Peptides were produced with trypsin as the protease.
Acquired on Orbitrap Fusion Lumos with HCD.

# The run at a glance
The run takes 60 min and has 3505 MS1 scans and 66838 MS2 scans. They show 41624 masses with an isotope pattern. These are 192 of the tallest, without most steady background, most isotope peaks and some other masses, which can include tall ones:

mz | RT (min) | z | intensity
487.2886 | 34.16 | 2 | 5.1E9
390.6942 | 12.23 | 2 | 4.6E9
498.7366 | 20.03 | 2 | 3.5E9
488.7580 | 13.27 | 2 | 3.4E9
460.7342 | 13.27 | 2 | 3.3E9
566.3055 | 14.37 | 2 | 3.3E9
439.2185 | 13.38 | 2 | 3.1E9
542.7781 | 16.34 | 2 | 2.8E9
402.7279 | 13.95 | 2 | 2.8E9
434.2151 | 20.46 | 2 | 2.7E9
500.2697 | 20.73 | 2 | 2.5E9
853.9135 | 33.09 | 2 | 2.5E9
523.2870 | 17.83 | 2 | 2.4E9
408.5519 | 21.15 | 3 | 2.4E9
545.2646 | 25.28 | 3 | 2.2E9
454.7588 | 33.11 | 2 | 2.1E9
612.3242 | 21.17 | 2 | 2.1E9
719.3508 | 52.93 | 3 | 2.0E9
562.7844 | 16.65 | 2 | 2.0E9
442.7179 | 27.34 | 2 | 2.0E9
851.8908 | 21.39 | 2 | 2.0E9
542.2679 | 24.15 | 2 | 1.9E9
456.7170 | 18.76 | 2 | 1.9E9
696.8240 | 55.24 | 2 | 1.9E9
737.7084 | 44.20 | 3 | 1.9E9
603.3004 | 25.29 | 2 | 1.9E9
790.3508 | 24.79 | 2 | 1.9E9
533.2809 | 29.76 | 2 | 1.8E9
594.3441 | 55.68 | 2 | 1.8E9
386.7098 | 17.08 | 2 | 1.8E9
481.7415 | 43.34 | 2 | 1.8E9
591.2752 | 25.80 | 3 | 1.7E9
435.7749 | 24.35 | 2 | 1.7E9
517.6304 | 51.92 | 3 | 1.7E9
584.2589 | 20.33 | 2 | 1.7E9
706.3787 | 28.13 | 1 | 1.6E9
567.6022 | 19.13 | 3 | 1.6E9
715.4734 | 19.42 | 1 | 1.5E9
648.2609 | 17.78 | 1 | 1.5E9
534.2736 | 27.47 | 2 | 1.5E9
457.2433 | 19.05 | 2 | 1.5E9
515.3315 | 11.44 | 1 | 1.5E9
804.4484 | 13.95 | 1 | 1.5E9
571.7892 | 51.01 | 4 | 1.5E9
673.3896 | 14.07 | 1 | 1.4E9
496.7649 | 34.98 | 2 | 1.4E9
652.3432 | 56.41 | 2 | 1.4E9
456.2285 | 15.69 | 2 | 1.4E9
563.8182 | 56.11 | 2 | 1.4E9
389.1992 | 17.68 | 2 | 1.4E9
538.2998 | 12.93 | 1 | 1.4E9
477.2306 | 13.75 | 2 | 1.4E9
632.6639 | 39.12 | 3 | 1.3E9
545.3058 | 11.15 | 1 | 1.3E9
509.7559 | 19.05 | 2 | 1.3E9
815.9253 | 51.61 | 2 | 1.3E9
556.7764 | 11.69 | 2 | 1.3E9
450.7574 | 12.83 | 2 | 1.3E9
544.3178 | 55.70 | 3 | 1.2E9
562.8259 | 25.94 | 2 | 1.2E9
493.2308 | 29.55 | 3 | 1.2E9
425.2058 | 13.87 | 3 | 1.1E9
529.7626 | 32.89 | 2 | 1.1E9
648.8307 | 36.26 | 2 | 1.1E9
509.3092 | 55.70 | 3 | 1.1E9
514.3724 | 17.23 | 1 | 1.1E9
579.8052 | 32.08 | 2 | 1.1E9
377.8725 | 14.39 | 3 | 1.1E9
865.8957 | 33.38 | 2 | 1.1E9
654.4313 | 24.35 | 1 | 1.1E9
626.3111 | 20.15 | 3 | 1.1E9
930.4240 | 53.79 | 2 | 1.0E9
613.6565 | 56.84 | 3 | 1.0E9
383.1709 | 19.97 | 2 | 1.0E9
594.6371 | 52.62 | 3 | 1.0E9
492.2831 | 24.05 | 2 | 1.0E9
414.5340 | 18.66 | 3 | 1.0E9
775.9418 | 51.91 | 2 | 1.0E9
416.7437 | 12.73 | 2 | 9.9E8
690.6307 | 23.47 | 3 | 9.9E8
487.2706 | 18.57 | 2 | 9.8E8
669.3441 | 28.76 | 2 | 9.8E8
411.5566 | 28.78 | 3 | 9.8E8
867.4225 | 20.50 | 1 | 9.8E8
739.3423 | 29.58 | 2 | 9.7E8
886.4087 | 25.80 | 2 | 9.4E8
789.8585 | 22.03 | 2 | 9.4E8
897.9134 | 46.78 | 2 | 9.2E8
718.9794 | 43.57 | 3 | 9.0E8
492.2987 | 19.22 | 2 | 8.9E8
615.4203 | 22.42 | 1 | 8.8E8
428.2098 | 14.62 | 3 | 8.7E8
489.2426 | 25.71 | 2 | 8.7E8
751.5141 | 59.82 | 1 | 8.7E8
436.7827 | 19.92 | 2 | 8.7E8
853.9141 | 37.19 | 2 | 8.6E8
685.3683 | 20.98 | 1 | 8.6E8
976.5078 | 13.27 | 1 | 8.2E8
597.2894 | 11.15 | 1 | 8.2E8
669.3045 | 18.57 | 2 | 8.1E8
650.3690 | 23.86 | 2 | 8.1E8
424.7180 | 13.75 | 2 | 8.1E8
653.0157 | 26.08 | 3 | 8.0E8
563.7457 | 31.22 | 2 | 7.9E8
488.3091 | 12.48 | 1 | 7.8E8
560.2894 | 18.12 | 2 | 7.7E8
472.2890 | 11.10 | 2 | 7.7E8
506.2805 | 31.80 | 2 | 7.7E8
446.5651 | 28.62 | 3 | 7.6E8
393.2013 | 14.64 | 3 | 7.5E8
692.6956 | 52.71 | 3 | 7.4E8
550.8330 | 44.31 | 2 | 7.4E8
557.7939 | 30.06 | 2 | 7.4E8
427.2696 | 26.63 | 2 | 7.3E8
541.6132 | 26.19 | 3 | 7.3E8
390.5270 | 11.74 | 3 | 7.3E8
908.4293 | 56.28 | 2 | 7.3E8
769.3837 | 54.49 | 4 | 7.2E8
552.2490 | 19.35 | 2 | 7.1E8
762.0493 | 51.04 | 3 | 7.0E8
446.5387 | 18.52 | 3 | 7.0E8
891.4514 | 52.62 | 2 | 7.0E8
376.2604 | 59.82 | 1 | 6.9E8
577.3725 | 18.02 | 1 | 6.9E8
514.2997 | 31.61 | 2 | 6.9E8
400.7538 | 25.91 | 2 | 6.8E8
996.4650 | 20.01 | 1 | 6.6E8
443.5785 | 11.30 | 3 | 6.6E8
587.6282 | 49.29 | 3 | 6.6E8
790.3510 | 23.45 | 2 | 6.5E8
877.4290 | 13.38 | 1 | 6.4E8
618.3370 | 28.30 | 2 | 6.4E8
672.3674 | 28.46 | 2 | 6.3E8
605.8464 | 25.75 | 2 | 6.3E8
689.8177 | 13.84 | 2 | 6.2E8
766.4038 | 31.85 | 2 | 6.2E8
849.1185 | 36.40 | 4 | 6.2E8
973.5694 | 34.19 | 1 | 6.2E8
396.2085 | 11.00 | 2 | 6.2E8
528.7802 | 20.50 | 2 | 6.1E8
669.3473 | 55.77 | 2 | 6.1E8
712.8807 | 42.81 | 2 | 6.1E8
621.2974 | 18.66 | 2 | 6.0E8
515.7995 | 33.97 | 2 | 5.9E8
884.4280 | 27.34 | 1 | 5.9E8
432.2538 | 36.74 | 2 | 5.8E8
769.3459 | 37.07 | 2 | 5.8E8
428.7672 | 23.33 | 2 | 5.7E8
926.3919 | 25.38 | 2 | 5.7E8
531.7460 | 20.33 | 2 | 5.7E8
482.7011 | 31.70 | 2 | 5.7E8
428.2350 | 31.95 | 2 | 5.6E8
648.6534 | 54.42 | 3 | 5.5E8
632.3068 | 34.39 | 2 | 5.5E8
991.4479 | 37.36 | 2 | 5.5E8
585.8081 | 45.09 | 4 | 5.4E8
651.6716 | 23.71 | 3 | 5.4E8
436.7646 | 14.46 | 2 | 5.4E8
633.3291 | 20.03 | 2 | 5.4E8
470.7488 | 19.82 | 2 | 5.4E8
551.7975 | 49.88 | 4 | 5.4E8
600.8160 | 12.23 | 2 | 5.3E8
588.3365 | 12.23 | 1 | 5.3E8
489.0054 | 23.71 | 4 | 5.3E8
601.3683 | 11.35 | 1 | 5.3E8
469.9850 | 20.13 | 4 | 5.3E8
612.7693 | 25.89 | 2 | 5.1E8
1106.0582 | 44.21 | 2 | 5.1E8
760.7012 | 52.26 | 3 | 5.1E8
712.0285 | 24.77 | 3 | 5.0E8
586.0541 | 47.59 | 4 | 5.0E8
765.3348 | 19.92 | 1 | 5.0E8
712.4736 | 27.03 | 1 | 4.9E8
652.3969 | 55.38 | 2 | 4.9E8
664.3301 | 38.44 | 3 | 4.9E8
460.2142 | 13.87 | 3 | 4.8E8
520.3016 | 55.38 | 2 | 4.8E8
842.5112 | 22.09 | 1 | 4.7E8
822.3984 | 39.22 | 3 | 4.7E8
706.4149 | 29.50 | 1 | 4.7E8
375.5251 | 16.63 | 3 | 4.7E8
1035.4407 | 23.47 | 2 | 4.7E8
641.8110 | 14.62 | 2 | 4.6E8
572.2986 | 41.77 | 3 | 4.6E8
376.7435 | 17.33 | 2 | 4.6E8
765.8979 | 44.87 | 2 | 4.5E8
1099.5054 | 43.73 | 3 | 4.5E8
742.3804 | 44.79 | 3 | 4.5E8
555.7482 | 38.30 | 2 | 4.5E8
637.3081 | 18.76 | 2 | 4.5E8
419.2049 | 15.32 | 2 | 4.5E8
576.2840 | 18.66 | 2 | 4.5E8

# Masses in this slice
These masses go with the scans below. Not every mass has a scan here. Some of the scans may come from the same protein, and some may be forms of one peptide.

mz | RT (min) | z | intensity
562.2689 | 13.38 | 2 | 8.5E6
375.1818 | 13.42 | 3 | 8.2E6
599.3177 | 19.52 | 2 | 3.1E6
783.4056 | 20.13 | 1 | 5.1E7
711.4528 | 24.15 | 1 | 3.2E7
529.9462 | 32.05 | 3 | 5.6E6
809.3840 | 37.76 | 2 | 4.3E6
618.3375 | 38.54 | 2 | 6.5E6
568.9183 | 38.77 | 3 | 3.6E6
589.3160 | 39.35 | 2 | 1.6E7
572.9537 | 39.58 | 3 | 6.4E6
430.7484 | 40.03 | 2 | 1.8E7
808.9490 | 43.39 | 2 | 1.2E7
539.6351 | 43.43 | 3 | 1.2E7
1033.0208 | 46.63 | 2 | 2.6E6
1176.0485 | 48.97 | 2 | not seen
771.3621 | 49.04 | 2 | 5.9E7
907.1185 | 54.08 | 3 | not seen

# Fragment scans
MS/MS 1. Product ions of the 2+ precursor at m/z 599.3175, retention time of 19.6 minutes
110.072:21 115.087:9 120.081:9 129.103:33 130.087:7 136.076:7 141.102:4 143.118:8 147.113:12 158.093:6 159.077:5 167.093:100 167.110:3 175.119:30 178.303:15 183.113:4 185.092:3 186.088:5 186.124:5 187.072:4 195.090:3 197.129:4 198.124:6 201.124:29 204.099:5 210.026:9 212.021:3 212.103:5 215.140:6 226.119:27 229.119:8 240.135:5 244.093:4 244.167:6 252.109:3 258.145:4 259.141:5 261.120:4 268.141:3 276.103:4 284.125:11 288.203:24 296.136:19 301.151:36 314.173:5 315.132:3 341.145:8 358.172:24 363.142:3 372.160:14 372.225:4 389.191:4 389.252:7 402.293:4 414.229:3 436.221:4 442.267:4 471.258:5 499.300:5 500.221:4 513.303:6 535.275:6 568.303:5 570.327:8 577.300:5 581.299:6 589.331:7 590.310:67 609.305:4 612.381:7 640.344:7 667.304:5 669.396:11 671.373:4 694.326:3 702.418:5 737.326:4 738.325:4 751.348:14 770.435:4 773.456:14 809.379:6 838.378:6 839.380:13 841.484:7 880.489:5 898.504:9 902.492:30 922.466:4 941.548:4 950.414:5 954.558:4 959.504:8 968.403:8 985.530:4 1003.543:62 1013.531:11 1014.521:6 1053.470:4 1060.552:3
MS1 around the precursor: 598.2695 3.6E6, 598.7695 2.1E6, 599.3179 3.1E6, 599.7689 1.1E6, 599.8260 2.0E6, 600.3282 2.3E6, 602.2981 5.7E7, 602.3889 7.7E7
Peaks accounted for: {"175.119": "y1 +R", "389.252": "y3 +LT", "589.331": "y5 +AE", "702.418": "y6 +I", "773.456": "y7 +A", "902.492": "y8 +E", "1003.543": "y9 +T", "296.136": "b2 +H[Carbamidomethyl]T", "609.305": "b5 +EAI", "809.379": "b7 +AE", "922.466": "b8 +L", "158.093": "y1-17", "259.141": "y2-17", "372.225": "y3-17", "985.530": "y9-18", "167.093": "a1", "268.141": "a2", "590.310": "parent-18(2+)", "314.173": "int EAI", "110.072": "imm(H)"}
Proposed peptide: H[Carbamidomethyl]TEAIAELTR
How sure: 0.70
Alternatives: [Carbamidomethyl]-HTEAIAELTR (0.20)

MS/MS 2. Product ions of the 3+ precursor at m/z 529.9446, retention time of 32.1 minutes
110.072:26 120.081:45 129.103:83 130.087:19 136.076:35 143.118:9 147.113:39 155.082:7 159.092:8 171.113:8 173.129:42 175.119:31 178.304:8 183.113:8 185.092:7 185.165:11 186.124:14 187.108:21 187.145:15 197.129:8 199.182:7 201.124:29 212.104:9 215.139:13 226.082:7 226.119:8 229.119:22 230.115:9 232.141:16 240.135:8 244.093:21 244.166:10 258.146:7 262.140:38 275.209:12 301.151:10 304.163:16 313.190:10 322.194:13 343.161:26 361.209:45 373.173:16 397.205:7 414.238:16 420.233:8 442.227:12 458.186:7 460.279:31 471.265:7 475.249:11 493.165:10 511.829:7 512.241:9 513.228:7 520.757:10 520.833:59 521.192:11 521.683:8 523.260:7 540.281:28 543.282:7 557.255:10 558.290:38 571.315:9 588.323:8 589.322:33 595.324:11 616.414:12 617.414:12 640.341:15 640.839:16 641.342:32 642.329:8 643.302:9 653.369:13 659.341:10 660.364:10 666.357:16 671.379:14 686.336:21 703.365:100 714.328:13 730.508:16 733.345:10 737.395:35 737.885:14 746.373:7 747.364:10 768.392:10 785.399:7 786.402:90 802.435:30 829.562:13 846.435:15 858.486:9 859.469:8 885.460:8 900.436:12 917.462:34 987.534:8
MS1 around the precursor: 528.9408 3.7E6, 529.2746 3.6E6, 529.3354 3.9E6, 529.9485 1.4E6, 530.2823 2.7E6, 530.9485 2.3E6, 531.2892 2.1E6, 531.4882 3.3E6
Peaks accounted for: {"147.113": "y1 +K", "262.140": "y2 +D", "361.209": "y3 +V", "460.279": "y4 +V", "589.322": "y5 +E", "703.365": "y6 +N", "802.435": "y7 +V", "917.462": "y8 +D", "186.124": "b2 +GK", "301.151": "b3 +D", "414.238": "b4 +L", "558.290": "b6 +GS", "671.379": "b7 +L", "786.402": "b8 +D", "129.103": "y1-18", "130.087": "y1-17", "571.315": "y5-18", "686.336": "y6-17", "785.399": "y7-17", "900.436": "y8-17", "540.281": "b6-18", "653.369": "b7-18", "768.392": "b8-18", "240.135": "int LGS-18", "258.146": "int LGS", "343.161": "int VNE", "373.173": "int DLGS", "458.186": "int DVNE"}
Proposed peptide: GKDLGSLDVNEVVDK
How sure: 0.99

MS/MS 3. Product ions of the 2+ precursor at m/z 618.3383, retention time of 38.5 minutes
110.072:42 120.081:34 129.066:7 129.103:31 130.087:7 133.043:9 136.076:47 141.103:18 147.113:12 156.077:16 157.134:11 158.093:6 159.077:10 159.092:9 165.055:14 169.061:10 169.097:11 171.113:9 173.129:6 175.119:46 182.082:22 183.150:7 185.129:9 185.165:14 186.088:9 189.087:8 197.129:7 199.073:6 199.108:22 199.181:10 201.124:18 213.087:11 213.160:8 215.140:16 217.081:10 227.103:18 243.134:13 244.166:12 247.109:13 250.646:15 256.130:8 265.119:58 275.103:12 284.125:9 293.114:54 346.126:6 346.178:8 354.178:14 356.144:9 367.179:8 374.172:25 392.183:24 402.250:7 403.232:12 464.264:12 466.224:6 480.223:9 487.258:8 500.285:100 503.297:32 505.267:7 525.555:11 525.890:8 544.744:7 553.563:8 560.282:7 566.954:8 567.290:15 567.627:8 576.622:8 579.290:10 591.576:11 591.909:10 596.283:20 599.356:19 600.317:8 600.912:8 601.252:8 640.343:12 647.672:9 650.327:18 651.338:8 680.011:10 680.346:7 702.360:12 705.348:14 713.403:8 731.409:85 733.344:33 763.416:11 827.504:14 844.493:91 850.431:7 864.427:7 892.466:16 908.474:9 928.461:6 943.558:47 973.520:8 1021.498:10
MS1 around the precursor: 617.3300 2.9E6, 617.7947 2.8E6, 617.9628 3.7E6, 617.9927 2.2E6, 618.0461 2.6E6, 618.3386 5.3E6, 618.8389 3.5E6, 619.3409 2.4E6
Peaks accounted for: {"175.119": "y1 +R", "402.250": "y4 +AGV", "503.297": "y5 +T", "731.409": "y7 +ID", "844.493": "y8 +L", "943.558": "y9 +V", "293.114": "b2 +EY", "392.183": "b3 +V", "505.267": "b4 +L", "158.093": "y1-17", "600.317": "y6-18", "713.403": "y7-18", "275.103": "b2-18", "374.172": "b3-18", "487.258": "b4-18", "265.119": "a2", "136.076": "imm(Y)"}
Proposed peptide: EYVLIDTAGVR
How sure: 0.99

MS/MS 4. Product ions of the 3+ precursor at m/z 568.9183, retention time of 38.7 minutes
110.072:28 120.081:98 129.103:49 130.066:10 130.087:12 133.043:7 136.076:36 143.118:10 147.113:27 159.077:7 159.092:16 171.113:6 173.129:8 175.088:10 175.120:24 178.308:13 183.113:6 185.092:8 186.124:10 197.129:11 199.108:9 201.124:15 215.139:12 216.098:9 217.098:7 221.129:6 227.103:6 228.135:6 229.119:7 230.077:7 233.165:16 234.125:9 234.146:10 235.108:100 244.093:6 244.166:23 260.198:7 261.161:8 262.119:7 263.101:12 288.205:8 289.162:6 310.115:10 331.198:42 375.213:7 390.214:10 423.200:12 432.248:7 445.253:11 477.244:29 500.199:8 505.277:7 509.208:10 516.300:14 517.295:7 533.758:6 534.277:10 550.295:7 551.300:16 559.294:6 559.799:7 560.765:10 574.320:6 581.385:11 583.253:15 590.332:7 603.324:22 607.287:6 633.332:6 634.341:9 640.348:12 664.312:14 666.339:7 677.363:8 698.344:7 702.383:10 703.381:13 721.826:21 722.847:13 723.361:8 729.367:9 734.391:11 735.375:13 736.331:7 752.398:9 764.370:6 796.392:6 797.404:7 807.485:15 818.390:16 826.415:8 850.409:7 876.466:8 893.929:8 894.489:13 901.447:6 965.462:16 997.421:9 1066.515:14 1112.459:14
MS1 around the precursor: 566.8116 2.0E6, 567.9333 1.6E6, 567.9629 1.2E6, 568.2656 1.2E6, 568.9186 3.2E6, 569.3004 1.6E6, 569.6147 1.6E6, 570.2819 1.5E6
Peaks accounted for: {"147.113": "y1 +K", "234.146": "y2 +S", "331.198": "y3 +P", "574.320": "y5 +KD", "818.390": "y7 +DE", "965.462": "y8 +F", "1066.515": "y9 +T", "533.758": "y9(2+)", "607.287": "y10(2+) +F", "664.312": "y12(2+) +GG", "721.826": "y13(2+) +D", "263.101": "b2 +DF", "129.103": "y1-18", "130.087": "y1-17", "235.108": "a2", "230.077": "int DGG", "262.119": "int GGF", "120.081": "imm(F)"}
Proposed peptide: DFDGGFTFDEKDPSK
How sure: 0.99

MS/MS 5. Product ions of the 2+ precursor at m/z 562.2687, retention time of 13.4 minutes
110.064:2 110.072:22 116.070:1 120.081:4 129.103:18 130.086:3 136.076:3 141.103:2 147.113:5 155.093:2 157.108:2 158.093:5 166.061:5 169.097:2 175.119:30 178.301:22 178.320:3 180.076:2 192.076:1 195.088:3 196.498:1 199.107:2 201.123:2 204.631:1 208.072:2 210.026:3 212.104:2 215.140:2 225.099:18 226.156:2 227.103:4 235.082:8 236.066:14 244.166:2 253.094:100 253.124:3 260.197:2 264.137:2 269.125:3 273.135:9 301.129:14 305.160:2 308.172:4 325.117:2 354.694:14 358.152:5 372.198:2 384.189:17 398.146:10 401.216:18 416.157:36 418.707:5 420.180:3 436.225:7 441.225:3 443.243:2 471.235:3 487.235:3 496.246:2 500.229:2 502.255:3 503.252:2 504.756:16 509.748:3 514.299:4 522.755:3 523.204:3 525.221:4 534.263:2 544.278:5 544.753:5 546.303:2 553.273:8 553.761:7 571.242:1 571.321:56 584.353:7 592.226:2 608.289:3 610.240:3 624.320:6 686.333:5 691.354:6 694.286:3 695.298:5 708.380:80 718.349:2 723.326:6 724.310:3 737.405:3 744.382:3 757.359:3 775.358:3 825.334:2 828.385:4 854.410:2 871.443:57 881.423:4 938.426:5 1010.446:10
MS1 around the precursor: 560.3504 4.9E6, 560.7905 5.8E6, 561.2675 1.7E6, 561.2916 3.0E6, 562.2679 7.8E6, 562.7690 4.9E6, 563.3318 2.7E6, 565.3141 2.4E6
Peaks accounted for: {"175.119": "y1 +R", "401.216": "y3 +PE", "514.299": "y4 +L", "571.321": "y5 +G", "708.380": "y6 +H", "354.694": "y6(2+)", "871.443": "y7 +Y", "436.225": "y7(2+)", "504.756": "y8(2+) +H", "253.094": "b2 +DH", "416.157": "b3 +Y", "610.240": "b5 +HG", "723.326": "b6 +L", "157.108": "y1-18", "158.093": "y1-17", "384.189": "y3-17", "691.354": "y6-17", "854.410": "y7-17", "496.246": "y8-17(2+)", "235.082": "b2-18", "398.146": "b3-18", "592.226": "b5-18", "225.099": "a2", "553.761": "parent-17(2+)", "195.088": "int HG", "199.107": "int PE-28", "227.103": "int PE", "273.135": "int HY-28", "301.129": "int HY", "308.172": "int HGL", "358.152": "int YHG", "471.235": "int YHGL", "110.072": "imm(H)", "136.076": "imm(Y)"}
Proposed peptide: DHYHGLPER
How sure: 0.99

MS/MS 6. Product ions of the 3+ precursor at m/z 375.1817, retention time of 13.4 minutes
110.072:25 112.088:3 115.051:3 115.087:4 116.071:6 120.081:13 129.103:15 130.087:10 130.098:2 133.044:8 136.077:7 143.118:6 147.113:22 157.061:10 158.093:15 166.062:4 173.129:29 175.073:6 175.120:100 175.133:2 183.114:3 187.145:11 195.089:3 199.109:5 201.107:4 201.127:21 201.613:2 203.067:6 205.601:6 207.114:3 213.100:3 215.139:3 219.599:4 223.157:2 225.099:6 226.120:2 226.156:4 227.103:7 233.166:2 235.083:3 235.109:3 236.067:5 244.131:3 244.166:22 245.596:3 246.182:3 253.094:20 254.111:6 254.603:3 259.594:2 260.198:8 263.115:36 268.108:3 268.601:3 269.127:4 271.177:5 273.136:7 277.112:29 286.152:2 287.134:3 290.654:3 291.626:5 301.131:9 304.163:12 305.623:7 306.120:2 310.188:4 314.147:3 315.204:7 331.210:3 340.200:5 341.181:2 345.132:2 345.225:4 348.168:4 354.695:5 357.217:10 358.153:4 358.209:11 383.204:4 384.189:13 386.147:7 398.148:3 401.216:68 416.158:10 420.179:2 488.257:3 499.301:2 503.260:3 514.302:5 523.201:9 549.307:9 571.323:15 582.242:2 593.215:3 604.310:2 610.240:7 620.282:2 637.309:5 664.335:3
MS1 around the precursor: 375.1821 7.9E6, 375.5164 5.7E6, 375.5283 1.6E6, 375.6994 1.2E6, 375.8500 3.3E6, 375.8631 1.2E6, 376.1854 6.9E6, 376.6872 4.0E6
The same neutral mass as scan 5, in a different charge state and at about the same time. Shared peaks include scan 5's b2, b3, b5, y1, y3, y4, y5 and y6(2+).
Peaks accounted for: {"175.120": "y1 +R", "304.163": "y2 +E", "401.216": "y3 +P", "514.302": "y4 +L", "571.323": "y5 +G", "354.695": "y6(2+) +H", "253.094": "b2 +DH", "416.158": "b3 +Y", "277.112": "b4(2+) +H", "610.240": "b5 +G", "305.623": "b5(2+)", "158.093": "y1-17", "286.152": "y2-18", "287.134": "y2-17", "383.204": "y3-18", "384.189": "y3-17", "235.083": "b2-18", "398.148": "b3-18", "268.108": "b4-18(2+)", "225.099": "a2", "582.242": "a5", "195.089": "int HG", "199.109": "int PE-28", "227.103": "int PE", "273.136": "int HY-28", "301.131": "int HY", "358.153": "int YHG", "110.072": "imm(H)", "112.088": "imm(R-17)", "136.077": "imm(Y)"}
Proposed peptide: DHYHGLPER
How sure: 0.99

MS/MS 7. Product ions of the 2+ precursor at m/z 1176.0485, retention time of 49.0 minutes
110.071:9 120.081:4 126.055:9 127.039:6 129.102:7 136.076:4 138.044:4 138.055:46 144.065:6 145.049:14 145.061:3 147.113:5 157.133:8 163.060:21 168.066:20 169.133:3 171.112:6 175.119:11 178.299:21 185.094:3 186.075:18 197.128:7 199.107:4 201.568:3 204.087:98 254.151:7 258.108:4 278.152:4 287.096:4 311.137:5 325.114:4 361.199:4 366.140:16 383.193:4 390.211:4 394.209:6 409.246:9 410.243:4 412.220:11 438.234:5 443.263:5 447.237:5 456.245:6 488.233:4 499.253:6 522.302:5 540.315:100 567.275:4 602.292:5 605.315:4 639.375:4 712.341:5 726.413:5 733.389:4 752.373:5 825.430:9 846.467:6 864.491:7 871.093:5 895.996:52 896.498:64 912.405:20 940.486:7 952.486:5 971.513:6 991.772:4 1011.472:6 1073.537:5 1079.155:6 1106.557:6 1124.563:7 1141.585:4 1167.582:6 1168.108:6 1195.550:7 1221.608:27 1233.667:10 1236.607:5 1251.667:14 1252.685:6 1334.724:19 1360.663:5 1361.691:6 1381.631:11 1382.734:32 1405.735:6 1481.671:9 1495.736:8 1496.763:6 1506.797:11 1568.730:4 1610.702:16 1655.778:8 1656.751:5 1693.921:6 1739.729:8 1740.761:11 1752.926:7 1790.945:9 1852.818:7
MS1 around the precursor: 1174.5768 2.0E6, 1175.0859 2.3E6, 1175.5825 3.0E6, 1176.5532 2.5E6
Peaks accounted for: {"175.119": "y1 +R", "447.237": "y5", "752.373": "y8 +FSA", "912.405": "y9 +C[Carbamidomethyl]", "1011.472": "y10 +V", "1124.563": "y11 +L", "1221.608": "y12 +P", "1381.631": "y13 +C[Carbamidomethyl]", "1610.702": "y15 +DN", "1739.729": "y16 +E", "1852.818": "y17 +L", "171.112": "b2 +AV", "499.253": "b5 +EQA", "1106.557": "y11-18", "602.292": "y12-18(2+)", "120.081": "imm(F)"}
Proposed peptide: AVEQALEDNC[Carbamidomethyl]PLVC[Carbamidomethyl]FSASGGAR
How sure: 0.90

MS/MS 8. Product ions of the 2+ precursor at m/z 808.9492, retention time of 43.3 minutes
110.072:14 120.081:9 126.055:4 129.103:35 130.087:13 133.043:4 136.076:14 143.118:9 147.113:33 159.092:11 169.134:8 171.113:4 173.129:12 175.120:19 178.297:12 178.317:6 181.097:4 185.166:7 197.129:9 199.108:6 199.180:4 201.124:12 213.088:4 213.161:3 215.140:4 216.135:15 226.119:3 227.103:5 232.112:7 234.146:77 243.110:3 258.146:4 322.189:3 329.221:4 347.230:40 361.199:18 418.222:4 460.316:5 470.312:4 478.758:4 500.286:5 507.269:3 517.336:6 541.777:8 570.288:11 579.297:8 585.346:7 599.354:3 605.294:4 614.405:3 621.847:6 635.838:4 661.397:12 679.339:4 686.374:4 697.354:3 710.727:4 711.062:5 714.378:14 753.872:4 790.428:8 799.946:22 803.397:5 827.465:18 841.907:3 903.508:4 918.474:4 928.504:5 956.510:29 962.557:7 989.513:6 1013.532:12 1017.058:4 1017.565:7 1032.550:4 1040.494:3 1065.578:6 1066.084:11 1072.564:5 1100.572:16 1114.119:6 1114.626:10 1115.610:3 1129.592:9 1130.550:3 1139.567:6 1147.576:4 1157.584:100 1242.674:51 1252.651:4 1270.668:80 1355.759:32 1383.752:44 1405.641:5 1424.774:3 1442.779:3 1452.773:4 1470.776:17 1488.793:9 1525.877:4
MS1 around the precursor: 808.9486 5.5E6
Peaks accounted for: {"147.113": "y1 +K", "234.146": "y2 +S", "347.230": "y3 +L", "460.316": "y4 +I", "517.336": "y5 +G", "661.397": "y7 +GS", "790.428": "y8 +E", "201.124": "b2 +SL", "470.312": "b4 +LR", "714.378": "b6 +DE", "827.465": "b7 +I", "956.510": "b8 +E", "478.758": "b8(2+)", "1013.532": "b9 +G", "507.269": "b9(2+)", "1100.572": "b10 +S", "1157.584": "b11 +G", "579.297": "b11(2+)", "1270.668": "b12 +I", "635.838": "b12(2+)", "1383.752": "b13 +L", "1470.776": "b14 +S", "129.103": "y1-18", "130.087": "y1-17", "216.135": "y2-18", "329.221": "y3-18", "1130.550": "y11-17", "697.354": "b6-17", "541.777": "b10-18(2+)", "1139.567": "b11-18", "570.288": "b11-18(2+)", "1252.651": "b12-18", "1452.773": "b14-18", "173.129": "a2", "1072.564": "a10", "1129.592": "a11", "1242.674": "a12", "1355.759": "a13", "799.946": "parent-18(2+)", "143.118": "int GI-28", "171.113": "int GI", "258.146": "int SGI"}
Proposed peptide: SLLRDEIEGSGILSK
How sure: 0.99

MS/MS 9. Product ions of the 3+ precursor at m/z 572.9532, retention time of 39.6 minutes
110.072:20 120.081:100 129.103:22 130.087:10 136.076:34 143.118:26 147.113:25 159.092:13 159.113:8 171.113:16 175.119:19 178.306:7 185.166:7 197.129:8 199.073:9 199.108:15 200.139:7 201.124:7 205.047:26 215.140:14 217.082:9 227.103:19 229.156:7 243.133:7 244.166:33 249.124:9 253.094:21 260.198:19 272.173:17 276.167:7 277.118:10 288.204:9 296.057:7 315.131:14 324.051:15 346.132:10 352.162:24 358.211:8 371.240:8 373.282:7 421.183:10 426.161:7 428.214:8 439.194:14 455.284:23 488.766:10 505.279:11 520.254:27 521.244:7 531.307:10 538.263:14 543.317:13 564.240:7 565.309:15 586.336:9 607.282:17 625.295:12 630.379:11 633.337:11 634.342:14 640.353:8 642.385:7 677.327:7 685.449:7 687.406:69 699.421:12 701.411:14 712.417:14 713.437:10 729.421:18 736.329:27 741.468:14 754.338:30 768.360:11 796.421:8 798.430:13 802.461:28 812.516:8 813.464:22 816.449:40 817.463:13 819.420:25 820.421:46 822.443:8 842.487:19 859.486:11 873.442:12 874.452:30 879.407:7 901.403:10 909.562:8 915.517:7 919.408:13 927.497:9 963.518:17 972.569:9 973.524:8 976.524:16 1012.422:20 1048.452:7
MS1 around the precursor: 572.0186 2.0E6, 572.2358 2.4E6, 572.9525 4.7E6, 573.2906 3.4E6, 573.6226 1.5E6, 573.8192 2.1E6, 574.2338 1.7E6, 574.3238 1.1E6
Peaks accounted for: {"147.113": "y1 +K", "260.198": "y2 +L", "630.379": "y5 +QE[Methyl]V", "687.406": "y6 +G", "816.449": "y7 +E", "963.518": "y8 +F", "253.094": "b2 +DH", "352.162": "b3 +V", "439.194": "b4 +S", "538.263": "b5 +V", "625.295": "b6 +S", "754.338": "b7 +E", "901.403": "b8 +F", "129.103": "y1-18", "130.087": "y1-17", "798.430": "y7-18", "421.183": "b4-18", "520.254": "b5-18", "607.282": "b6-18", "736.329": "b7-18", "315.131": "int EGQ", "428.214": "int GQE[Methyl]V", "110.072": "imm(H)", "120.081": "imm(F)"}
Proposed peptide: DHVSVSEFEGQE[Methyl]VLK
How sure: 0.70
Alternatives: something unlisted (0.30)

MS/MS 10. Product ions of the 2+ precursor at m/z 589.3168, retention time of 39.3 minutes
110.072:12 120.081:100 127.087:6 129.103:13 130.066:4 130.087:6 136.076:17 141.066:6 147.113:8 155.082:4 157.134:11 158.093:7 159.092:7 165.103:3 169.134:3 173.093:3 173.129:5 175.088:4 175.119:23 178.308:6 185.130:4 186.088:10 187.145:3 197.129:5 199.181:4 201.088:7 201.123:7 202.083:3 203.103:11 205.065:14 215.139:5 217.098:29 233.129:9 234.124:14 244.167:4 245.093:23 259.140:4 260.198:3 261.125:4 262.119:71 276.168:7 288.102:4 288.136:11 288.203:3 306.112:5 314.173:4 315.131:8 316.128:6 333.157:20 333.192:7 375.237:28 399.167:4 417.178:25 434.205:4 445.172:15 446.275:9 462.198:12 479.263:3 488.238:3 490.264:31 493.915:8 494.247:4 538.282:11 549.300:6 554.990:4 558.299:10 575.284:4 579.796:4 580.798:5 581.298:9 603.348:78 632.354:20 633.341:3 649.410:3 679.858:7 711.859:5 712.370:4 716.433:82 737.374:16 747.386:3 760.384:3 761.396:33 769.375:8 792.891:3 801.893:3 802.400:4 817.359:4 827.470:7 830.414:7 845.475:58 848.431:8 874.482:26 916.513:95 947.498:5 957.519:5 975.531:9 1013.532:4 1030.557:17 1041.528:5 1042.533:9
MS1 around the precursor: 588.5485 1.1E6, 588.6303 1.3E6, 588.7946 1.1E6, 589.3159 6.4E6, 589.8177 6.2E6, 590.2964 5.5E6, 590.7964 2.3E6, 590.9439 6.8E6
Peaks accounted for: {"175.119": "y1 +R", "276.168": "y2 +T", "375.237": "y3 +V", "490.264": "y4 +D", "603.348": "y5 +I", "716.433": "y6 +I", "845.475": "y7 +E", "916.513": "y8 +A", "1030.557": "y9 +N", "262.119": "b2 +FN", "333.157": "b3 +A", "462.198": "b4 +E", "575.284": "b5 +I", "158.093": "y1-17", "259.140": "y2-17", "827.470": "y7-18", "1013.532": "y9-17", "245.093": "b2-17", "316.128": "b3-17", "445.172": "b4-17", "234.124": "a2", "434.205": "a4", "580.798": "parent-17(2+)", "173.093": "int AE-28", "173.129": "int VT-28", "186.088": "int NA", "201.088": "int AE", "201.123": "int VT", "314.173": "int AEI", "315.131": "int NAE", "120.081": "imm(F)"}
Proposed peptide: FNAEIIDVTR
How sure: 0.99

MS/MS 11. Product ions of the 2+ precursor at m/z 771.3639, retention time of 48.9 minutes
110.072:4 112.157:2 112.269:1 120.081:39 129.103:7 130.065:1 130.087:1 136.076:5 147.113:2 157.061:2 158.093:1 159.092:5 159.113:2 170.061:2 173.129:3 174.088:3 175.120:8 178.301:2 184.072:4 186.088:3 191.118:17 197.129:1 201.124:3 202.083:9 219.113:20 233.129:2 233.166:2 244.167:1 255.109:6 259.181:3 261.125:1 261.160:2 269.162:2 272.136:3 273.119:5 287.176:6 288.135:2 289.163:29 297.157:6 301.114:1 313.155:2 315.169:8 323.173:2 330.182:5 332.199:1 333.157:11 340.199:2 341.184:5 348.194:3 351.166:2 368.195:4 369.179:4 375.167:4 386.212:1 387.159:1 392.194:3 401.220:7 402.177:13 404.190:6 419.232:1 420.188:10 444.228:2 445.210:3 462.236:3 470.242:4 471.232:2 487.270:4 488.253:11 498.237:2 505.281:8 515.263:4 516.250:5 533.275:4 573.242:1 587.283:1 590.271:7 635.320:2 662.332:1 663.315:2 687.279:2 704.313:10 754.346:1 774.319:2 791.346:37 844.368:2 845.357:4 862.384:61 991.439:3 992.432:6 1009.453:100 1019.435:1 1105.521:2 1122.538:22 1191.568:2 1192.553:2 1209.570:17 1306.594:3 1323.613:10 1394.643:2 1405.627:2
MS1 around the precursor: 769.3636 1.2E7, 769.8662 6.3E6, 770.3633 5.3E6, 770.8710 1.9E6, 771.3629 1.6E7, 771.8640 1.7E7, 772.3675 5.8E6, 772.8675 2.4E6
Peaks accounted for: {"175.120": "y1 +R", "289.163": "y2 +N", "404.190": "y3 +D", "590.271": "y4 +W", "704.313": "y5 +N", "791.346": "y6 +S", "862.384": "y7 +A", "1009.453": "y8 +F", "1122.538": "y9 +L", "1209.570": "y10 +S", "1323.613": "y11 +N", "1394.643": "y12 +A", "219.113": "b2 +FA", "333.157": "b3 +N", "420.188": "b4 +S", "533.275": "b5 +L", "158.093": "y1-17", "272.136": "y2-17", "573.242": "y4-17", "774.319": "y6-17", "844.368": "y7-18", "845.357": "y7-17", "991.439": "y8-18", "992.432": "y8-17", "1191.568": "y10-18", "1192.553": "y10-17", "1306.594": "y11-17", "402.177": "b4-18", "515.263": "b5-18", "516.250": "b5-17", "662.332": "b6-18", "663.315": "b6-17", "191.118": "a2", "392.194": "a4", "505.281": "a5", "173.129": "int SL-28", "174.088": "int NS-28", "184.072": "int NS-18", "186.088": "int AN", "201.124": "int SL", "202.083": "int NS", "233.166": "int LF-28", "255.109": "int ANS-18", "261.160": "int LF", "273.119": "int ANS", "297.157": "int NSL-18", "315.169": "int NSL", "330.182": "int SLF-18", "332.199": "int LFA", "348.194": "int SLF", "419.232": "int SLFA", "462.236": "int NSLF", "120.081": "imm(F)", "159.092": "imm(W)"}
Proposed peptide: FANSLFASNWDNR
How sure: 0.99

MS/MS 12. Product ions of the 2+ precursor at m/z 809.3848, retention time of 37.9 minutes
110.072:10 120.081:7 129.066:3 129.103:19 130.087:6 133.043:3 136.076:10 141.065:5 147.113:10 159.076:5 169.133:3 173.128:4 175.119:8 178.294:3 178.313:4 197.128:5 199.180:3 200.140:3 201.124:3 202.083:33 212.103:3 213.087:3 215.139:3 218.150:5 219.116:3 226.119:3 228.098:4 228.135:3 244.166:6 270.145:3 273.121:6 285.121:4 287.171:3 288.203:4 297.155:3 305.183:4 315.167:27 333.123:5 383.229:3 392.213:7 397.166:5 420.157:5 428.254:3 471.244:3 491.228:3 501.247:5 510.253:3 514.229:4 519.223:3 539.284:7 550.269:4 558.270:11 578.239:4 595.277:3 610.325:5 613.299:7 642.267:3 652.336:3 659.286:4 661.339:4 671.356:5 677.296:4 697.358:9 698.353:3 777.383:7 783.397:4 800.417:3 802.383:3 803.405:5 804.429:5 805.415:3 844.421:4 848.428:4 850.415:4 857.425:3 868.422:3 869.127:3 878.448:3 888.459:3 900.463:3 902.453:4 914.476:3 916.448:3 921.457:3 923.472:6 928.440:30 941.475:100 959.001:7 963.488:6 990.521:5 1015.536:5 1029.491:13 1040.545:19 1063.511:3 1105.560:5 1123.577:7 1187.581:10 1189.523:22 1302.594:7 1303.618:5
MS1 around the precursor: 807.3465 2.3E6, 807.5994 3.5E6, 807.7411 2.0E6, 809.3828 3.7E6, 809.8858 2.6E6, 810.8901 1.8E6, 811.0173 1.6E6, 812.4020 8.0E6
Peaks accounted for: {"147.113": "y1 +K", "218.150": "y2 +A", "305.183": "y3 +S", "392.213": "y4 +S", "539.284": "y5 +F", "610.325": "y6 +A", "697.358": "y7 +S", "844.421": "y8 +F", "941.475": "y9 +P", "471.244": "y9(2+)", "1040.545": "y10 +V", "1187.581": "y11 +M[Oxidation]", "159.076": "b2 +GT", "677.296": "b7", "129.103": "y1-18", "130.087": "y1-17", "200.140": "y2-18", "201.124": "y2-17", "287.171": "y3-18", "923.472": "y9-18", "1123.577": "y11-64", "141.065": "b2-18", "228.098": "b3-18", "285.121": "b4-18", "514.229": "b6-64", "613.299": "b7-64", "659.286": "b7-18", "777.383": "parent-64(2+)", "273.121": "int SGQ", "333.123": "int GQM[Oxidation]", "420.157": "int SGQM[Oxidation]", "550.269": "int PFSAF", "120.081": "imm(F)"}
Proposed peptide: GTSGQM[Oxidation]VPFSAFSSAK
How sure: 0.99

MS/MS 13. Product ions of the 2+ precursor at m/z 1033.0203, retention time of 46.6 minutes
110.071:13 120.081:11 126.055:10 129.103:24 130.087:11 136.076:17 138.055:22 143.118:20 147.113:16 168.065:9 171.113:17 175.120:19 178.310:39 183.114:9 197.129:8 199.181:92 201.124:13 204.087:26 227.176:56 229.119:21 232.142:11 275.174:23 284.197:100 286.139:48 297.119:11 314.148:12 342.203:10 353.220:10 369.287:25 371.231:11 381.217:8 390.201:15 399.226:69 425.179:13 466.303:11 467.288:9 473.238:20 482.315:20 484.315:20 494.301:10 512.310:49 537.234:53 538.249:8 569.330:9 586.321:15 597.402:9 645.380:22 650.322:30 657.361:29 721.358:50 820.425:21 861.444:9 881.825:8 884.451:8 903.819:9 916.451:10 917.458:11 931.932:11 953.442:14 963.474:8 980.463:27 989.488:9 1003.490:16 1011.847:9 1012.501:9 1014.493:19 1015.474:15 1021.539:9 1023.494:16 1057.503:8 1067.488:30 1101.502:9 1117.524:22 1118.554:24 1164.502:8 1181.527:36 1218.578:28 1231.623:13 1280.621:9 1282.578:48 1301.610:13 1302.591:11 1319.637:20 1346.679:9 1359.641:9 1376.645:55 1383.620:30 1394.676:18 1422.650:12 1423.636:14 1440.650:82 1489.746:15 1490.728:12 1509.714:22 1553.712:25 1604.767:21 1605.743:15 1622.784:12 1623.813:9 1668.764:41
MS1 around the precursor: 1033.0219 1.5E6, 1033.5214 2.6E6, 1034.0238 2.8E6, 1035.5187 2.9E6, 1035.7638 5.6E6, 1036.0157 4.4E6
Peaks accounted for: no assignments
Proposed peptide: no peptide assigned

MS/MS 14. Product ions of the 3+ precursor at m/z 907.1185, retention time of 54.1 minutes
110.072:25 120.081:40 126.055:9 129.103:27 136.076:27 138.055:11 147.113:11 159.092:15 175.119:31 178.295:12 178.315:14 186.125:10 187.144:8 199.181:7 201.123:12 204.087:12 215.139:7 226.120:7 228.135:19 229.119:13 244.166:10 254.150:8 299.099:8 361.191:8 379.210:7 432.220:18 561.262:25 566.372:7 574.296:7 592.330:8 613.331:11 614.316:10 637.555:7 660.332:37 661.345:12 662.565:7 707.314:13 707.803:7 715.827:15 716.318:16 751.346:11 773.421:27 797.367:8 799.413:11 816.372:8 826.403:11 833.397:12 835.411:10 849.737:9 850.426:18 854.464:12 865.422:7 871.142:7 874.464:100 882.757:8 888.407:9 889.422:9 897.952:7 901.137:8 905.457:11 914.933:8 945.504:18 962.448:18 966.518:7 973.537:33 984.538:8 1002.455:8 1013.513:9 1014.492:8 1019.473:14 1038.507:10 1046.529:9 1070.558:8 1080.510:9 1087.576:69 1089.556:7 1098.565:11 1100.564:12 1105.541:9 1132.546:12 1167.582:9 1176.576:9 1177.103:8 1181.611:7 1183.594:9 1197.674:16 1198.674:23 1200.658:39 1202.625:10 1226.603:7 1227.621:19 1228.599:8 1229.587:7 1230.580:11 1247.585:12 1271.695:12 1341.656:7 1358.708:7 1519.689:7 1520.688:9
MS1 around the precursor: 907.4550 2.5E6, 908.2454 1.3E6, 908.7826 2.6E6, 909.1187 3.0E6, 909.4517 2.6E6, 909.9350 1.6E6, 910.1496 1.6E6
Peaks accounted for: {"175.119": "y1 +R", "432.220": "y4 +AGE", "561.262": "y5 +E", "660.332": "y6 +V", "773.421": "y7 +L", "874.464": "y8 +T", "973.537": "y9 +V", "1087.576": "y10 +N", "1200.658": "y11 +L", "1271.695": "y12 +A", "1358.708": "y13 +S", "379.210": "b3 +QLH", "833.397": "b7", "962.448": "b8 +E", "1019.473": "b9 +G", "1132.546": "b10 +L", "1247.585": "b11 +D", "1519.689": "b14 +NSA", "1070.558": "y10-17", "592.330": "y11-17(2+)", "1230.580": "y23-18(2+)", "816.372": "b7-17", "715.827": "b13-18(2+)", "716.318": "b13-17(2+)", "751.346": "b14-18(2+)", "914.933": "b17-17(2+)", "187.144": "int TL-28", "201.123": "int VT", "215.139": "int TL", "228.135": "int LN", "229.119": "int LD", "110.072": "imm(H)", "120.081": "imm(F)", "136.076": "imm(Y)", "1520.688": "b14 isotope"}
Proposed peptide: QLHSYGFEGLDNSALNVTLVEAGER
How sure: 0.99

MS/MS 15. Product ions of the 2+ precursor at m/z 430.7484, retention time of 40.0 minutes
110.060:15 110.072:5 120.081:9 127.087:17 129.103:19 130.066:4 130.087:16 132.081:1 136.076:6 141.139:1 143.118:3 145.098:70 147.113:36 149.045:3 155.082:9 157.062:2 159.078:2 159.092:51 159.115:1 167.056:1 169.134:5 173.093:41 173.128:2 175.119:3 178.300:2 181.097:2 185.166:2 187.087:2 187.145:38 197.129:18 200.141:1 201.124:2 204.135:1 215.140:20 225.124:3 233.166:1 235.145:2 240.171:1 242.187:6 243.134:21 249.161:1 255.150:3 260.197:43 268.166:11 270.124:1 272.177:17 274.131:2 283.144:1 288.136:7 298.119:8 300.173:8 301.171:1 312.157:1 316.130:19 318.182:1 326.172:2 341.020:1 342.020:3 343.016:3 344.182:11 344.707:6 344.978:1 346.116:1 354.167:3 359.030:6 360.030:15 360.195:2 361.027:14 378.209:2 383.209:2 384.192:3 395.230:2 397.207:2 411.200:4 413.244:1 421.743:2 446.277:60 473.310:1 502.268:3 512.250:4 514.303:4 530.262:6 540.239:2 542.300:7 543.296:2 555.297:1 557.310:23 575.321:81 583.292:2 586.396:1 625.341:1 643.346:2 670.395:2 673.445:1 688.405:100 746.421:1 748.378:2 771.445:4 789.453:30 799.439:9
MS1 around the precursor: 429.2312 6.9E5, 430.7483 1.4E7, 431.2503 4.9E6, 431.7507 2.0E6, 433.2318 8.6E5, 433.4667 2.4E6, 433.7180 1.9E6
Peaks accounted for: {"147.113": "y1 +K", "260.197": "y2 +L", "446.277": "y3 +W", "575.321": "y4 +E", "688.405": "y5 +L", "344.707": "y5(2+)", "789.453": "y6 +T", "395.230": "y6(2+)", "173.093": "b2 +AT", "129.103": "y1-18", "130.087": "y1-17", "242.187": "y2-18", "557.310": "y4-18", "670.395": "y5-18", "771.445": "y6-18", "155.082": "b2-18", "268.166": "b3-18", "397.207": "b4-18", "583.292": "b5-18", "145.098": "a2", "421.743": "parent-18(2+)", "187.145": "int TL-28", "197.129": "int TL-18", "215.140": "int TL", "225.124": "int LE-18", "243.134": "int LE", "272.177": "int WL-28", "288.136": "int EW-28", "298.119": "int EW-18", "300.173": "int WL", "316.130": "int EW", "326.172": "int TLE-18", "344.182": "int TLE", "530.262": "int TLEW", "542.300": "int LEWL", "159.092": "imm(W)"}
Proposed peptide: ATLEWLK
How sure: 0.99

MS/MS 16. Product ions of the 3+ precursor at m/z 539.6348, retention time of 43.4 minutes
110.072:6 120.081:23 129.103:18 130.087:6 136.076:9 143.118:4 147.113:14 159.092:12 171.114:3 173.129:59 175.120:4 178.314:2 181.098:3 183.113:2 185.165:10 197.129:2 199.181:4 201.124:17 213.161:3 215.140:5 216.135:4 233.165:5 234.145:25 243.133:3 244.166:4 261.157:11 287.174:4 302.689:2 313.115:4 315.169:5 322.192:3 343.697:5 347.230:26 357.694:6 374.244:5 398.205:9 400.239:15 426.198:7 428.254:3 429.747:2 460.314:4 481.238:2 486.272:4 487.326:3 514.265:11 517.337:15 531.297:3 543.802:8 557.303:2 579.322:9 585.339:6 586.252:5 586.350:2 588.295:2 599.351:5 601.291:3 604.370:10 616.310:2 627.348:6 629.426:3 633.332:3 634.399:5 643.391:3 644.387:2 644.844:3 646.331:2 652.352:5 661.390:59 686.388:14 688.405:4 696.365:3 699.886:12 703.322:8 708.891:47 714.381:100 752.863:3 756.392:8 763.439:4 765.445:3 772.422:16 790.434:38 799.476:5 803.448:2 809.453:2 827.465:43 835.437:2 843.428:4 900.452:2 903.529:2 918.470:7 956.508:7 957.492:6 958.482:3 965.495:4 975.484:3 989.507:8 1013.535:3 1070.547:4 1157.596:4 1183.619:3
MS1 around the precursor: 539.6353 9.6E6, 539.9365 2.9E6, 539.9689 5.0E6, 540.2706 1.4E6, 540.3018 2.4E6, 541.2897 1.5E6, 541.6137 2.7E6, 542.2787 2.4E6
The same neutral mass as scan 8, at another charge and at about the same time. Recurring here: scan 8's b11, y1, y2, y3, y4, y5, y7 and y8.
Peaks accounted for: {"147.113": "y1 +K", "234.145": "y2 +S", "347.230": "y3 +L", "460.314": "y4 +I", "517.337": "y5 +G", "604.370": "y6 +S", "302.689": "y6(2+)", "661.390": "y7 +G", "790.434": "y8 +E", "652.352": "y12(2+)", "708.891": "y13(2+) +L", "201.124": "b2 +SL", "585.339": "b5 +LRD", "714.381": "b6 +E", "357.694": "b6(2+)", "827.465": "b7 +I", "956.508": "b8 +E", "1013.535": "b9 +G", "1157.596": "b11 +SG", "129.103": "y1-18", "130.087": "y1-17", "216.135": "y2-18", "322.192": "y7-18(2+)", "772.422": "y8-18", "699.886": "y13-18(2+)", "183.113": "b2-18", "696.365": "b6-18", "809.453": "b7-18", "173.129": "a2", "686.388": "a6", "799.476": "a7", "143.118": "int GI-28", "171.114": "int GI", "215.140": "int EI-28", "243.133": "int EI", "315.169": "int GSGI", "514.265": "int LRDE"}
Proposed peptide: SLLRDEIEGSGILSK
How sure: 0.99

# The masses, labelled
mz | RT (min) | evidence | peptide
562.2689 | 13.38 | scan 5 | DHYHGLPER
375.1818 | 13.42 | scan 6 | DHYHGLPER
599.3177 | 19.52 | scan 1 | H[Carbamidomethyl]TEAIAELTR (site uncertain)
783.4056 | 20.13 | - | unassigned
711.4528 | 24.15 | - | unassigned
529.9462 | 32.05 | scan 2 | GKDLGSLDVNEVVDK
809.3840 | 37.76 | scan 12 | GTSGQM[Oxidation]VPFSAFSSAK
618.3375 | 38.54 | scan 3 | EYVLIDTAGVR
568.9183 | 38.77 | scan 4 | DFDGGFTFDEKDPSK
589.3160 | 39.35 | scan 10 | FNAEIIDVTR
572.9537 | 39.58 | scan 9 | DHVSVSEFEGQE[Methyl]VLK (uncertain)
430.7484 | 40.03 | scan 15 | ATLEWLK
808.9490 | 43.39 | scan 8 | SLLRDEIEGSGILSK
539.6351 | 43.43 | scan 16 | SLLRDEIEGSGILSK
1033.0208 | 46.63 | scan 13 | unassigned
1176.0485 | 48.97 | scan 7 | AVEQALEDNC[Carbamidomethyl]PLVC[Carbamidomethyl]FSASGGAR
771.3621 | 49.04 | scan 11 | FANSLFASNWDNR
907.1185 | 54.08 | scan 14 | QLHSYGFEGLDNSALNVTLVEAGER